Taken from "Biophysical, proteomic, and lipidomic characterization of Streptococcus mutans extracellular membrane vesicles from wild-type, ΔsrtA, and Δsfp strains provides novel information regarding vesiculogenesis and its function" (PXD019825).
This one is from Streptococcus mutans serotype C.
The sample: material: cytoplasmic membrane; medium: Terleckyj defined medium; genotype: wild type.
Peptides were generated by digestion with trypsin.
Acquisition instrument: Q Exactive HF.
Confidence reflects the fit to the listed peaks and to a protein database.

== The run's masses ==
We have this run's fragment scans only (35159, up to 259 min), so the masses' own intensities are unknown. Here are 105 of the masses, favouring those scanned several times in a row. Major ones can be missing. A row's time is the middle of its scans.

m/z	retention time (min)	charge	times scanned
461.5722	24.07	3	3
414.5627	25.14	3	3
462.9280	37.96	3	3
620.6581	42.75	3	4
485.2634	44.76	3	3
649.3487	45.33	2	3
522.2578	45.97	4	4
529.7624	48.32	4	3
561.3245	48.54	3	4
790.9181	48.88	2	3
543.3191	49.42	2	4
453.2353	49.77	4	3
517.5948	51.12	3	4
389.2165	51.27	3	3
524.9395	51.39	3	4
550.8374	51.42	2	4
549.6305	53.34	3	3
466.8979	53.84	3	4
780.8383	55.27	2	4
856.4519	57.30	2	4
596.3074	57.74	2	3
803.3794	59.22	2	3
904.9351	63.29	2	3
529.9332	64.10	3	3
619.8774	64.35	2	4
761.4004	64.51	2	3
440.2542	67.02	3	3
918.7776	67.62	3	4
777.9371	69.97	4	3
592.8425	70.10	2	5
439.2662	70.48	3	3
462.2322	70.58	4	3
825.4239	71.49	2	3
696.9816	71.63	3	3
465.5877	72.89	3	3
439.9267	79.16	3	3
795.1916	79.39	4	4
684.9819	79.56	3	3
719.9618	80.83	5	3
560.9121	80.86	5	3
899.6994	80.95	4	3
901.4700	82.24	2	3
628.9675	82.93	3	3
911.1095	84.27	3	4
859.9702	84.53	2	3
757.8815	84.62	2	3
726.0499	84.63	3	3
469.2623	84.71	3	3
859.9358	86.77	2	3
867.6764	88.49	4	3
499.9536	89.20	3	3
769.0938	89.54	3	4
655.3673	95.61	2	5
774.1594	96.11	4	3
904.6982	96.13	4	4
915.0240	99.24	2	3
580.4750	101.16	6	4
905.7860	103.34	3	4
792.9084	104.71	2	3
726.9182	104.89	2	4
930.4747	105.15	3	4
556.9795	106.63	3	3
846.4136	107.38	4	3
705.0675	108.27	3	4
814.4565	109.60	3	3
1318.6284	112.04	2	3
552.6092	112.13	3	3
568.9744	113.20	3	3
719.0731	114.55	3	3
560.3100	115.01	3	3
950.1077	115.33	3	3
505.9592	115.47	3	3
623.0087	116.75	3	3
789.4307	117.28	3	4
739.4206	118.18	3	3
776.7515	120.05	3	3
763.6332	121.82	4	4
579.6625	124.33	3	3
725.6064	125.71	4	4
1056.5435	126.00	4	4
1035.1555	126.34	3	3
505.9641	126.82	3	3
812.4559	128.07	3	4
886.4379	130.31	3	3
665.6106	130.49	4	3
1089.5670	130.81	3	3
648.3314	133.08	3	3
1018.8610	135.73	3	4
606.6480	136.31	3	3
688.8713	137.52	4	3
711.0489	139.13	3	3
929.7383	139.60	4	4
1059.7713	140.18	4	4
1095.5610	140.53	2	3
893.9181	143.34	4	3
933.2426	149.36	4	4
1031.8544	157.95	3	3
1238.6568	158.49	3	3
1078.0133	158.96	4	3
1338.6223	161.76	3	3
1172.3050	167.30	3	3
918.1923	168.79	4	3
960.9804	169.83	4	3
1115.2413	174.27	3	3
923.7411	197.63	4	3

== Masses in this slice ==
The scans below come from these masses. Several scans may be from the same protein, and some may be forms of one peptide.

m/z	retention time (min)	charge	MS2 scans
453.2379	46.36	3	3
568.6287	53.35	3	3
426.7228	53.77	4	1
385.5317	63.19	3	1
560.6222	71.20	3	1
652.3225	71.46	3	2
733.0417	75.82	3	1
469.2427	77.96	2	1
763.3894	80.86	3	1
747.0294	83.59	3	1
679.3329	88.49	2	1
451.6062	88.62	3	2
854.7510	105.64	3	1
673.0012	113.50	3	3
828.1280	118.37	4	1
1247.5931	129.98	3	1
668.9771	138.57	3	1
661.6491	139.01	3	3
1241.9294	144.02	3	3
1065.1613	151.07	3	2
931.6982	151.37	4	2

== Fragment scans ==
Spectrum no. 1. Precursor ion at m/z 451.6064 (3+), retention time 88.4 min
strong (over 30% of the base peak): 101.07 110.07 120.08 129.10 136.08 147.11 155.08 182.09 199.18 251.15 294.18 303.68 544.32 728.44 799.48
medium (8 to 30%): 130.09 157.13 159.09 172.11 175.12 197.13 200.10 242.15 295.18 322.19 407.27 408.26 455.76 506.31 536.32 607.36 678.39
Peak annotations: {"a1": 101.07, "imm(H)": 110.07, "imm(F)": 120.08, "y1-H2O": 129.10, "y1-NH3": 130.09, "y1": 147.11, "a2": 172.11, "b2-H2O": 182.09, "b2": 200.10, "internal IQ": 242.15, "internal LH": 251.15, "y2": 294.18, "b3-H2O": 295.18, "internal ALH": 322.19, "y3": 407.27, "b4-H2O": 408.26, "y8-NH3++": 455.76, "b5-H2O": 536.32, "y4": 544.32, "b6-H2O": 607.36, "b7-H2O": 678.39, "y6": 728.44, "y7": 799.48}
Peptide call: QAIIQAALHLFK (firm)

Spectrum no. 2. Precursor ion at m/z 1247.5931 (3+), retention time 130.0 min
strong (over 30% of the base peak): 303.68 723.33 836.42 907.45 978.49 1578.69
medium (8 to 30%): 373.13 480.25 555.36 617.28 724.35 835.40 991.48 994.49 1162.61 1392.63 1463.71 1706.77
Peak annotations: {"internal EGAD": 373.13, "y4": 480.25, "b6-H2O": 617.28, "y6": 723.33, "b8": 835.40, "y7": 836.42, "y8": 907.45, "y9": 978.49, "b10": 991.48, "y11": 1162.61, "y14": 1463.71, "y17": 1706.77}
Peptide call: SIMGVM[Oxidation]SLGVGQGADVTITAEGADADDAIAAINETMTK as its M+1 isotope (tentative); else SIM[Oxidation]GVMSLGVGQGADVTITAEGADADDAIAAINETMTK as its M+1 isotope (tentative)
Localization is not certain.

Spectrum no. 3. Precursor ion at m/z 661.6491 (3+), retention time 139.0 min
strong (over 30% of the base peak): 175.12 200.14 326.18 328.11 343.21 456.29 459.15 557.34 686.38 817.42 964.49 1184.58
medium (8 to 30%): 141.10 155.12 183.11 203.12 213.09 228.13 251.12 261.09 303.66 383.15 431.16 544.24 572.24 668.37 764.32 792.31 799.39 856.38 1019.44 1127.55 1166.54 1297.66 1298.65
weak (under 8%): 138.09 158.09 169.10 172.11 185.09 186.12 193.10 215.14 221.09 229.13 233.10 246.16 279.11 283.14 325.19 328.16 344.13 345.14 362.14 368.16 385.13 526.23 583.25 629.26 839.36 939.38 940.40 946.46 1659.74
Peak annotations: {"internal PA-CO": 141.10, "y1-NH3": 158.09, "internal PA": 169.10, "y3++": 172.11, "y1": 175.12, "internal PD-CO": 185.09, "internal GY-CO": 193.10, "a2": 200.14, "internal PD": 213.09, "internal TL": 215.14, "internal GY": 221.09, "b2": 228.13, "y2-NH3": 229.13, "internal ME-CO": 233.10, "y2": 246.16, "internal FM-CO": 251.12, "internal ME": 261.09, "internal FM": 279.11, "b3": 325.19, "y3-NH3": 326.18, "internal PDD": 328.11, "y3": 343.21, "internal MET-H2O": 344.13, "internal MET": 362.14, "internal GYF": 368.16, "y4": 456.29, "internal PDDM": 459.15, "y5": 557.34, "internal PDDMI": 572.24, "internal PDDMIG": 629.26, "y6-H2O": 668.37, "y6": 686.38, "y7": 817.42, "b8-NH3": 839.36, "b8": 856.38, "y8": 964.49, "b9": 1019.44, "y9": 1127.55, "y10": 1184.58, "y11": 1297.66}
Peptide call: NLPDDMIGYFMETLPAR (firm)

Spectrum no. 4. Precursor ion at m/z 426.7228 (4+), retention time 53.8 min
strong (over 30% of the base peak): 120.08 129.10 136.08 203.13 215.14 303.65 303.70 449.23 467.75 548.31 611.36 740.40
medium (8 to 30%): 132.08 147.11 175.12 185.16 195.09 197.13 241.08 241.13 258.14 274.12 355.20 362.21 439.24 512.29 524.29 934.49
Peak annotations: {"y1": 175.12, "b2-H2O": 241.08, "y7++": 439.24, "y8++": 467.75, "y4": 512.29, "y9++": 524.29, "y5": 611.36, "y6": 740.40, "y8": 934.49}
Peptide call: EELEGVIGHEVSHIR (firm)

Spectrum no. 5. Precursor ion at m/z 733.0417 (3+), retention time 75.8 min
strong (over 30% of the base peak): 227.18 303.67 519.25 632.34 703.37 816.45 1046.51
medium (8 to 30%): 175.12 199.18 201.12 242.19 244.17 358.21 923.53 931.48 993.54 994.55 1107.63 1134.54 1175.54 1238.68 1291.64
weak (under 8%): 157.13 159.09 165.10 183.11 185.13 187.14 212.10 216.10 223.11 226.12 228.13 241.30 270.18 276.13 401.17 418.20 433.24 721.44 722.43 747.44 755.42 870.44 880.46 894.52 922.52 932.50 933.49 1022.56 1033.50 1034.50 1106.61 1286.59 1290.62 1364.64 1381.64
Peak annotations: {"internal LA-CO": 157.13, "y1": 175.12, "internal LA": 185.13, "internal TN": 216.10, "b2": 242.19, "internal FQ": 276.13, "y3-NH3": 401.17, "y3": 418.20, "y4": 519.25, "y5": 632.34, "y6": 703.37, "b6": 747.44, "y7": 816.45, "b7": 894.52, "y8": 931.48, "b8": 1022.56, "y17-H2O++": 1033.50, "y9": 1046.51, "y10": 1175.54, "y11-NH3": 1286.59, "b11-NH3": 1364.64, "b11": 1381.64}
Peptide call: LKLYQTFQEN[Deamidated]DLALTNER (firm)

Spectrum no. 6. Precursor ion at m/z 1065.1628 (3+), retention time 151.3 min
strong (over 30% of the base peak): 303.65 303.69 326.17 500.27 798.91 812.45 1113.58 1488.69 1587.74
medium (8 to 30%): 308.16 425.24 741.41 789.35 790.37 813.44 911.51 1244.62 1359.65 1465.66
Peak annotations: {"b3-H2O": 326.17, "b4-H2O": 425.24, "y4": 500.27, "y6": 741.41, "internal PDYYHI": 789.35, "y7": 812.45, "y8": 911.51, "y10": 1113.58, "y11": 1244.62, "y12": 1359.65, "y13": 1488.69, "y14": 1587.74}
Peptide call: EITVDEMPDYYHIVEDMAMVAQIPMPR (good)

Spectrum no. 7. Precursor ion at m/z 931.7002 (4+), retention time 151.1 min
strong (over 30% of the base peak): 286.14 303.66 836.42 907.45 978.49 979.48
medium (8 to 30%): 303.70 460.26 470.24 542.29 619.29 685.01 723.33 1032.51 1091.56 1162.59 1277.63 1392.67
Peak annotations: {"internal ADV": 286.14, "b5-H2O": 470.24, "b6": 619.29, "y6": 723.33, "y7": 836.42, "y8": 907.45, "y9": 978.49, "b11": 1032.51, "y10": 1091.56, "y11": 1162.59, "y12": 1277.63, "y13": 1392.67}
Peptide call: SIMGVMSLGVGQGADVTITAEGADADDAIAAINETMTK (good)

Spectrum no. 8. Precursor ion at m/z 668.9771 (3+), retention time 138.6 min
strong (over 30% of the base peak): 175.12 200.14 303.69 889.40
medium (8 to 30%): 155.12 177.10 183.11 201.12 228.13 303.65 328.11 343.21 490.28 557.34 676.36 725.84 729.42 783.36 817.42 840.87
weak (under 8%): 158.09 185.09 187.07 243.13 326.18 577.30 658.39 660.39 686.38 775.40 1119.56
Relative to scan 3, the neutral mass is about 21.98 Da heavier. Recurring here: that scan's b2, y1, y3, y5, y6 and y7.
Peak annotations: {"y1-NH3": 158.09, "y1": 175.12, "a2": 200.14, "b2": 228.13, "y3-NH3": 326.18, "y3": 343.21, "y5": 557.34, "y6": 686.38, "y13++": 783.36, "y7": 817.42, "y14++": 840.87, "y15++": 889.40}
Peptide call: NLPDDMIGYFMETLPAR, carrying a sodium ion in place of a proton (+21.982 Da) at an undetermined site (good)

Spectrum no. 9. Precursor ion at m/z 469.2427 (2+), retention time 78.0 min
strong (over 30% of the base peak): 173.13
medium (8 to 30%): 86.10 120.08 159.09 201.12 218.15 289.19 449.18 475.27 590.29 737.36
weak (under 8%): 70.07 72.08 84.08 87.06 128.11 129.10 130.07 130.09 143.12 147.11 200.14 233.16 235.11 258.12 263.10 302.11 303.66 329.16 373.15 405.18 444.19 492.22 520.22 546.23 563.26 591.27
Peak annotations: {"imm(K-NH3)": 84.08, "imm(L/I)": 86.10, "imm(F)": 120.08, "y1-H2O": 129.10, "y1-NH3": 130.09, "y1": 147.11, "imm(W)": 159.09, "a2": 173.13, "y2-H2O": 200.14, "b2": 201.12, "y2": 218.15, "internal FD-CO": 235.11, "internal WA": 258.12, "internal FD": 263.10, "y3": 289.19, "internal DW": 302.11, "internal WAA": 329.16, "internal DWA": 373.15, "internal DWAA": 444.19, "internal FDW": 449.18, "y4": 475.27, "internal FDWA": 520.22, "y5": 590.29, "y6": 737.36}
Peptide call: SLFDWAAK (firm)

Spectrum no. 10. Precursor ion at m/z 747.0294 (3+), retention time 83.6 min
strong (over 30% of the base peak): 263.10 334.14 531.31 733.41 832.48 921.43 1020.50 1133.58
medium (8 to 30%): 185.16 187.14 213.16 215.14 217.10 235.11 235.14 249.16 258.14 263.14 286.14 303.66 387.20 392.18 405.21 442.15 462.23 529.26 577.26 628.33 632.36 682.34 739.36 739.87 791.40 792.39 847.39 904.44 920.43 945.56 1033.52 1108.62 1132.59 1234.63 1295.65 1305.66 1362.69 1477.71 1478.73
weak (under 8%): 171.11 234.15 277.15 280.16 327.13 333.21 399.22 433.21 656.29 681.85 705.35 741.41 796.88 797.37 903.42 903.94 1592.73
Peak annotations: {"internal AV": 171.11, "internal VL-CO": 185.16, "internal LT-CO": 187.14, "internal VL": 213.16, "internal LT": 215.14, "a2": 235.11, "y2-H2O": 258.14, "b2": 263.10, "internal DAV": 286.14, "b3": 334.14, "internal DAVL": 399.22, "a4": 405.21, "b4": 433.21, "y3": 462.23, "y4": 577.26, "y12++": 681.85, "y12++ isotope": 682.34, "y5": 705.35, "y13++": 739.36, "y13++ isotope": 739.87, "y6": 792.39, "y14++": 796.88, "y15++": 847.39, "y7-H2O": 903.42, "y16++": 903.94, "y7": 921.43, "y8": 1020.50, "y9": 1133.58, "y10": 1234.63, "y11": 1305.66, "y12": 1362.69, "y13": 1477.71, "y14": 1592.73}
Peptide call: FDAVLTDN[Deamidated]GATIVESKDWEK (firm)

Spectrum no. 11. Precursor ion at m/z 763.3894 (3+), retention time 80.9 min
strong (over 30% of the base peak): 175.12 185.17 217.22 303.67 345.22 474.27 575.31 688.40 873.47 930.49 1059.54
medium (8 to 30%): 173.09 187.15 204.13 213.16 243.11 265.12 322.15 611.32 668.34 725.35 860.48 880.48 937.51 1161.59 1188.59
Peak annotations: {"y1": 175.12, "a2": 185.17, "b2": 213.16, "internal GGQ": 243.11, "y3": 345.22, "y4": 474.27, "y5": 575.31, "internal PPPGYV": 611.32, "y6": 688.40, "y8": 873.47, "b9": 880.48, "y9": 930.49, "b10": 937.51, "y10": 1059.54, "y11": 1188.59}
Peptide call: LVGPPPGYVGYEEGGQLTEAVR (firm)

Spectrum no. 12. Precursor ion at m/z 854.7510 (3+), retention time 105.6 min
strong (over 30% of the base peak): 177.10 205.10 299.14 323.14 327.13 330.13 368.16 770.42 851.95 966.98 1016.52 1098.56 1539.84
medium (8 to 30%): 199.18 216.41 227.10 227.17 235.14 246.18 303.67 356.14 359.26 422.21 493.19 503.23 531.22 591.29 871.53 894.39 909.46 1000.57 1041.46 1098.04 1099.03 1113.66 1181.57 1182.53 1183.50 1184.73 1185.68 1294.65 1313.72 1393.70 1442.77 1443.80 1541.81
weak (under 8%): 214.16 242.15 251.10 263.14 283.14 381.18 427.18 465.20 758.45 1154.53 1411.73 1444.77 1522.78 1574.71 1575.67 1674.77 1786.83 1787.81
Peak annotations: {"a2": 177.10, "b2": 205.10, "internal PE": 227.10, "internal YV-CO": 235.14, "y2": 246.18, "internal YV": 263.14, "internal YY-CO": 299.14, "internal YY": 327.13, "internal VDD": 330.13, "internal PEE": 356.14, "y3": 359.26, "b3": 368.16, "internal PEEA": 427.18, "internal YVDD": 493.19, "a4": 503.23, "b4": 531.22, "y6": 758.45, "y13++": 770.42, "y14++": 851.95, "y7": 871.53, "y15++": 909.46, "y16++": 966.98, "y8": 1000.57, "y17++": 1016.52, "y18++": 1098.04, "y9": 1113.66, "y11": 1313.72, "y12": 1442.77, "y13-NH3": 1522.78, "y13": 1539.84}
Peptide call: GFYYVDDYPEEALELRQDLVK (firm)

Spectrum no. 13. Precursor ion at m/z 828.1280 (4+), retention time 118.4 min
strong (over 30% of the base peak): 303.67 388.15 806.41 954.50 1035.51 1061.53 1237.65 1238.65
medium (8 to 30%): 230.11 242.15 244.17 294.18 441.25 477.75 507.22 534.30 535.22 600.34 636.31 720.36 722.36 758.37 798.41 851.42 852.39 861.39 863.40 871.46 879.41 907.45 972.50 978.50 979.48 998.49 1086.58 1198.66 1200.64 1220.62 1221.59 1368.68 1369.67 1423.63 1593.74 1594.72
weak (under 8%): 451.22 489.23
Peak annotations: {"b2": 230.11, "b4-NH3": 489.23, "y6": 722.36, "y7": 851.42, "b8-H2O": 861.39, "b8": 879.41, "y18++": 998.49, "y9": 1061.53, "y10": 1221.59, "y12": 1423.63, "y14": 1593.74}
Peptide call: QTYIAMGNMMTAASMIGIDSC[Carbamidomethyl]PIEGFHYAK as its M+1 isotope (good)

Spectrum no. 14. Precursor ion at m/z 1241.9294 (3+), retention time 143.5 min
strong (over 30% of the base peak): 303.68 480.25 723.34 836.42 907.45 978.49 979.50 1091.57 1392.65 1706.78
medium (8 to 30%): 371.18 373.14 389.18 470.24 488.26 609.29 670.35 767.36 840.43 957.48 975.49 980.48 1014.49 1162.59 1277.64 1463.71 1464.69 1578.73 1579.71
Same neutral mass as scan 7, in a different charge state, but 8 min earlier. Recurring here: scan 7's y6, y7, y8, y9, y10, y11, y12 and y13.
Peak annotations: {"b4-H2O": 371.18, "b4": 389.18, "b5-H2O": 470.24, "y4": 480.25, "b5": 488.26, "y5": 609.29, "y6": 723.34, "y7": 836.42, "y8": 907.45, "b10-H2O": 957.48, "b10": 975.49, "y9": 978.49, "y10": 1091.57, "y11": 1162.59, "y12": 1277.64, "y13": 1392.65, "y14": 1463.71, "y15": 1578.73, "y17": 1706.78}
Peptide call: SIMGVMSLGVGQGADVTITAEGADADDAIAAINETMTK (good)

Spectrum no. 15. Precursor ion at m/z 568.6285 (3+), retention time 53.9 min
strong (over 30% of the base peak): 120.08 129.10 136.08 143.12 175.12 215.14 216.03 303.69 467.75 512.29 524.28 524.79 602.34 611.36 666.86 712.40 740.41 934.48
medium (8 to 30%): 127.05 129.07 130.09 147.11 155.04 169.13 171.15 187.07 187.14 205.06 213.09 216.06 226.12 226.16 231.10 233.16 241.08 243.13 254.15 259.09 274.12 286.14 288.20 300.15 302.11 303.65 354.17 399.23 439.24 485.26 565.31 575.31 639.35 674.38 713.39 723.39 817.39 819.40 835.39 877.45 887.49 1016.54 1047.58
Same neutral mass as scan 4, at another charge and at about the same time. The peaks in common include that scan's y1, y4, y5, y6, y7++, y8, y8++ and y9++.
Peak annotations: {"y1": 175.12, "internal EG": 187.07, "internal EL-CO": 215.14, "a2": 231.10, "b2-H2O": 241.08, "internal EL": 243.13, "b2": 259.09, "internal EGV": 286.14, "y2": 288.20, "internal LEG": 300.15, "b3-H2O": 354.17, "internal LEGV": 399.23, "y7++": 439.24, "y8++": 467.75, "y4": 512.29, "y9++": 524.28, "y9++ isotope": 524.79, "y10-NH3++": 565.31, "y11++": 602.34, "y5": 611.36, "y12++": 666.86, "y13++": 723.39, "y6": 740.41, "y7": 877.45, "y8": 934.48, "y9": 1047.58}
Peptide call: EELEGVIGHEVSHIR (firm)

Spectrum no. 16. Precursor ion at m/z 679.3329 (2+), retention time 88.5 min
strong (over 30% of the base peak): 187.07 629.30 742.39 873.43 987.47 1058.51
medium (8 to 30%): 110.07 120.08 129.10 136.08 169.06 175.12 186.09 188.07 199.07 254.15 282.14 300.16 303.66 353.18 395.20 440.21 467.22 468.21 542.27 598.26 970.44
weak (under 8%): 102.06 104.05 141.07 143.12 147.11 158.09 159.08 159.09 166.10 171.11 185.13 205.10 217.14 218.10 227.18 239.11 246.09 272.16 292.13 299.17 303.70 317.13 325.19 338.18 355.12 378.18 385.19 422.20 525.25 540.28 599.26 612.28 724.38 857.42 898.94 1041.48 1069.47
Peak annotations: {"a1": 102.06, "imm(M)": 104.05, "imm(F)": 120.08, "imm(Y)": 136.08, "internal GI-CO": 143.12, "y1-NH3": 158.09, "a2": 159.08, "b2-H2O": 169.06, "internal GI": 171.11, "y1": 175.12, "internal IA": 185.13, "internal AN": 186.09, "b2": 187.07, "internal FG": 205.10, "internal NM-CO": 218.10, "internal NM": 246.09, "a3": 272.16, "b3-H2O": 282.14, "internal SFG": 292.13, "internal IAN": 299.17, "b3": 300.16, "internal ANM": 317.13, "y2": 338.18, "b4-H2O": 353.18, "y3-NH3": 378.18, "y3": 395.20, "b5-H2O": 467.22, "b5-NH3": 468.21, "y4-NH3": 525.25, "y4": 542.27, "b6-H2O": 598.26, "y5-NH3": 612.28, "y5": 629.30, "y6-H2O": 724.38, "y6": 742.39, "y7": 873.43, "y8-NH3": 970.44, "y8": 987.47, "y9-NH3": 1041.48, "y9": 1058.51}
Peptide call: EGIANMISFGYR (firm)

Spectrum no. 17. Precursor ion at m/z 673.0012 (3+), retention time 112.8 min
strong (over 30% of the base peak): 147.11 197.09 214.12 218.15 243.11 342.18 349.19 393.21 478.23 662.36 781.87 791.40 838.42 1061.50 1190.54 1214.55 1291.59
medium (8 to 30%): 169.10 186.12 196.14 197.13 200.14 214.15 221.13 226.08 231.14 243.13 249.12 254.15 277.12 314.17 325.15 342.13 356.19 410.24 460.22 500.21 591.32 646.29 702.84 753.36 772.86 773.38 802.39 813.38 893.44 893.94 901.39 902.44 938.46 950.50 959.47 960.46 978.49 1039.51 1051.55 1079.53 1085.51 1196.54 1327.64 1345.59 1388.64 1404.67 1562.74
Peak annotations: no ion series assigned
Peptide call: no reliable match

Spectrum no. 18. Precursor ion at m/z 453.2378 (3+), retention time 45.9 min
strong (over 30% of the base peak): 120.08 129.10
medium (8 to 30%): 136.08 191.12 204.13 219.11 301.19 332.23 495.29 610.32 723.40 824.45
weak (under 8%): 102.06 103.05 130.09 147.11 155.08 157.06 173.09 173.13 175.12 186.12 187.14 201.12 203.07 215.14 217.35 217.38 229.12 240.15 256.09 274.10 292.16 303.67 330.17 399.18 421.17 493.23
Peak annotations: {"imm(F)": 120.08, "y1-H2O": 129.10, "y1-NH3": 130.09, "imm(Y)": 136.08, "y1": 147.11, "y2-H2O": 186.12, "internal IT-CO": 187.14, "a2": 191.12, "internal DI-CO": 201.12, "internal SD": 203.07, "y2": 204.13, "internal IT": 215.14, "b2": 219.11, "internal DI": 229.12, "internal ASD-H2O": 256.09, "internal ASD": 274.10, "internal YK": 292.16, "internal DIT": 330.17, "y3": 332.23, "b4": 421.17, "internal TLDY": 493.23, "y4": 495.29, "y5": 610.32, "y6": 723.40, "y7": 824.45}
Peptide call: FASDITLDYKGK (firm)

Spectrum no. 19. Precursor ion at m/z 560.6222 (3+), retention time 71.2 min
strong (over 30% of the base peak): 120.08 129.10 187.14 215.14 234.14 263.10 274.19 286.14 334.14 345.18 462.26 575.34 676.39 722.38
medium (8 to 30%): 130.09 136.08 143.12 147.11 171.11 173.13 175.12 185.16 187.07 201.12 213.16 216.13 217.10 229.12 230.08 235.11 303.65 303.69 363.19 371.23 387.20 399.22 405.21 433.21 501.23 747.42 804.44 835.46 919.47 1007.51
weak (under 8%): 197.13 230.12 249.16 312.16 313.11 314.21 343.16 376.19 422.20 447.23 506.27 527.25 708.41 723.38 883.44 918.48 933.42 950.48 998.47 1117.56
Against scan 10, this peptide measures about 559.22 Da lighter. Recurring here: that scan's b2, b3 and b4. Moved by the same mass: scan 10's y13 to 918.48 (y9 here).
Peak annotations: {"imm(F)": 120.08, "y1-H2O": 129.10, "y1-NH3": 130.09, "y1": 147.11, "internal VL-CO": 185.16, "internal DA": 187.07, "internal LT-CO": 187.14, "internal LT-H2O": 197.13, "internal VE-CO": 201.12, "internal VL": 213.16, "internal LT": 215.14, "y2-H2O": 216.13, "internal VE": 229.12, "internal DN": 230.08, "internal GAT": 230.12, "y2": 234.14, "a2": 235.11, "b2": 263.10, "internal VLT": 314.21, "b3": 334.14, "y3-H2O": 345.18, "y3": 363.19, "a4": 405.21, "b4": 433.21, "y4": 462.26, "y5": 575.34, "y6": 676.39, "y7": 747.42, "y8": 804.44, "y9": 918.48, "b9": 933.42}
Peptide call: FDAVLTDNGATIVESK (firm)
Likely interfering peptide: LGDLYGLDVR (2+, m/z 560.80): b2 171.11, y1 175.12, y2 274.19, b3 286.14, b4 399.22, y6 722.38, y9 1007.51

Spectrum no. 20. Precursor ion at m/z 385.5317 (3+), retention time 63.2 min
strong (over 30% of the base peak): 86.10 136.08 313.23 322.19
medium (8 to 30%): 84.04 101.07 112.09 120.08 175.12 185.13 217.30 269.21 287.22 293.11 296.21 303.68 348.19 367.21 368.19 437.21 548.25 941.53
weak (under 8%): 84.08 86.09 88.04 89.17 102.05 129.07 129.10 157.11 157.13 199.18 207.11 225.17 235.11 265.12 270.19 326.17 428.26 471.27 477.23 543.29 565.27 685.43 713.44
Peak annotations: {"imm(E-H2O)": 84.04, "imm(L/I)": 86.10, "imm(D)": 88.04, "imm(Q)": 101.07, "imm(E)": 102.05, "imm(R-NH3)": 112.09, "imm(F)": 120.08, "imm(Y)": 136.08, "y1-H2O": 157.11, "a2": 157.13, "y1": 175.12, "b2": 185.13, "internal AY-CO": 207.11, "internal AY": 235.11, "internal YE-CO": 265.12, "internal YE": 293.11, "y2": 322.19, "b3": 348.19, "y3": 437.21, "b4": 477.23, "y4-NH3": 548.25, "y4": 565.27}
Peptide call: LAYEIQDFR (firm)

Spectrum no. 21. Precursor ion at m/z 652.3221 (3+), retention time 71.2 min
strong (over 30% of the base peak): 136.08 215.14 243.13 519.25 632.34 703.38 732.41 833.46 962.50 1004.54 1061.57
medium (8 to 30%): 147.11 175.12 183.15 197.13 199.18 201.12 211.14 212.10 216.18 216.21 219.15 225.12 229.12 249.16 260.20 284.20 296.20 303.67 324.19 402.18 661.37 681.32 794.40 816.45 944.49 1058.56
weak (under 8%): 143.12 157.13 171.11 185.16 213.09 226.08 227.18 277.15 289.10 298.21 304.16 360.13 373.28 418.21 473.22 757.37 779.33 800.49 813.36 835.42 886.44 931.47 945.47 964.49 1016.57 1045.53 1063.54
Against scan 5, the neutral mass is about 242.16 Da lighter. Shared peaks include scan 5's y1, y3, y4, y5, y6 and y7.
Peak annotations: {"imm(Y)": 136.08, "y1": 175.12, "a2": 249.16, "b2": 277.15, "internal LAL": 298.21, "y2": 304.16, "y3": 418.21, "y4": 519.25, "y5": 632.34, "y6": 703.38, "y7": 816.45, "y9": 1045.53}
Peptide call: LYQTFQENDLALTNER (firm)
Likely interfering peptide: ELVETAC[Carbamidomethyl]QLLK (2+, m/z 652.35): y1 147.11, b2 243.13, y2 260.20, y3 373.28, y5 661.37, y6 732.41, y7 833.46, y8 962.50, y9 1061.57

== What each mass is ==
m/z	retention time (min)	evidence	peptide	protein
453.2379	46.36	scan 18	FASDITLDYKGK	ptsH
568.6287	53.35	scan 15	EELEGVIGHEVSHIR	htpX
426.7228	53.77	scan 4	EELEGVIGHEVSHIR	htpX
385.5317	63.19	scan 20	LAYEIQDFR	rpsF
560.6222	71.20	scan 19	FDAVLTDNGATIVESK	rpsF
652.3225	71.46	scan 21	LYQTFQENDLALTNER	NAD(P)H-dependent oxidoreductase (A0AAX1K3V7)
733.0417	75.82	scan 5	LKLYQTFQEN[Deamidated]DLALTNER	NAD(P)H-dependent oxidoreductase (A0AAX1K3V7)
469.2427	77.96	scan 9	SLFDWAAK	NAD(P)H-dependent oxidoreductase (A0AAX1K3V7)
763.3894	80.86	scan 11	LVGPPPGYVGYEEGGQLTEAVR	clpB
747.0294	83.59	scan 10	FDAVLTDN[Deamidated]GATIVESKDWEK	rpsF
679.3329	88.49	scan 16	EGIANMISFGYR	NAD(P)H-dependent oxidoreductase (A0AAX1K3V7)
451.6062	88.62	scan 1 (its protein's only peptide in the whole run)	QAIIQAALHLFK	Transcriptional regulator (TetR family) (Q8DTH8) (rests on one peptide)
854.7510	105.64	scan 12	GFYYVDDYPEEALELRQDLVK	pac (or a close relative)
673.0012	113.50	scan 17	unknown	-
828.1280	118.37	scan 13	QTYIAMGNMMTAASMIGIDSC[Carbamidomethyl]PIEGFHYAK as its M+1 isotope	NAD(P)H-dependent oxidoreductase (A0AAX1K3V7)
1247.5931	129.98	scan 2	SIMGVM[Oxidation]SLGVGQGADVTITAEGADADDAIAAINETMTK as its M+1 isotope (site uncertain)	ptsH
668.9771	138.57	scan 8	NLPDDMIGYFMETLPAR and a sodium ion in place of a proton (+21.982 Da), position not fixed by the fragments	Nitroreductase (Q8DTT3)
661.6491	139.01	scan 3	NLPDDMIGYFMETLPAR	Nitroreductase (Q8DTT3)
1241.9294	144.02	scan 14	SIMGVMSLGVGQGADVTITAEGADADDAIAAINETMTK	ptsH
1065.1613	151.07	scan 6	EITVDEMPDYYHIVEDMAMVAQIPMPR	htpX
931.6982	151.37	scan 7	SIMGVMSLGVGQGADVTITAEGADADDAIAAINETMTK	ptsH

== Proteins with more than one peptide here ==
- Scans 2, 7, 14 and 18: 2 peptides of Phosphocarrier protein HPr (ptsH, P45596). These scans cover residues 29-40 and 46-83 of its 87 residues.
- Scans 4, 6 and 15: 2 peptides of Protease HtpX homolog (htpX, Q93D93). These scans cover residues 73-99 and 135-149 of its 299 residues.
- Scans 5, 9, 13, 16 and 21: 5 peptides of NAD(P)H-dependent oxidoreductase (IGS65_000725, A0AAX1K3V7). These scans cover residues 118-173 and 189-200 of its 221 residues.
- Scans 10, 19 and 20: 3 peptides of Small ribosomal subunit protein bS6 (rpsF, Q8DSD7). These scans cover residues 26-45 and 48-56 of its 96 residues.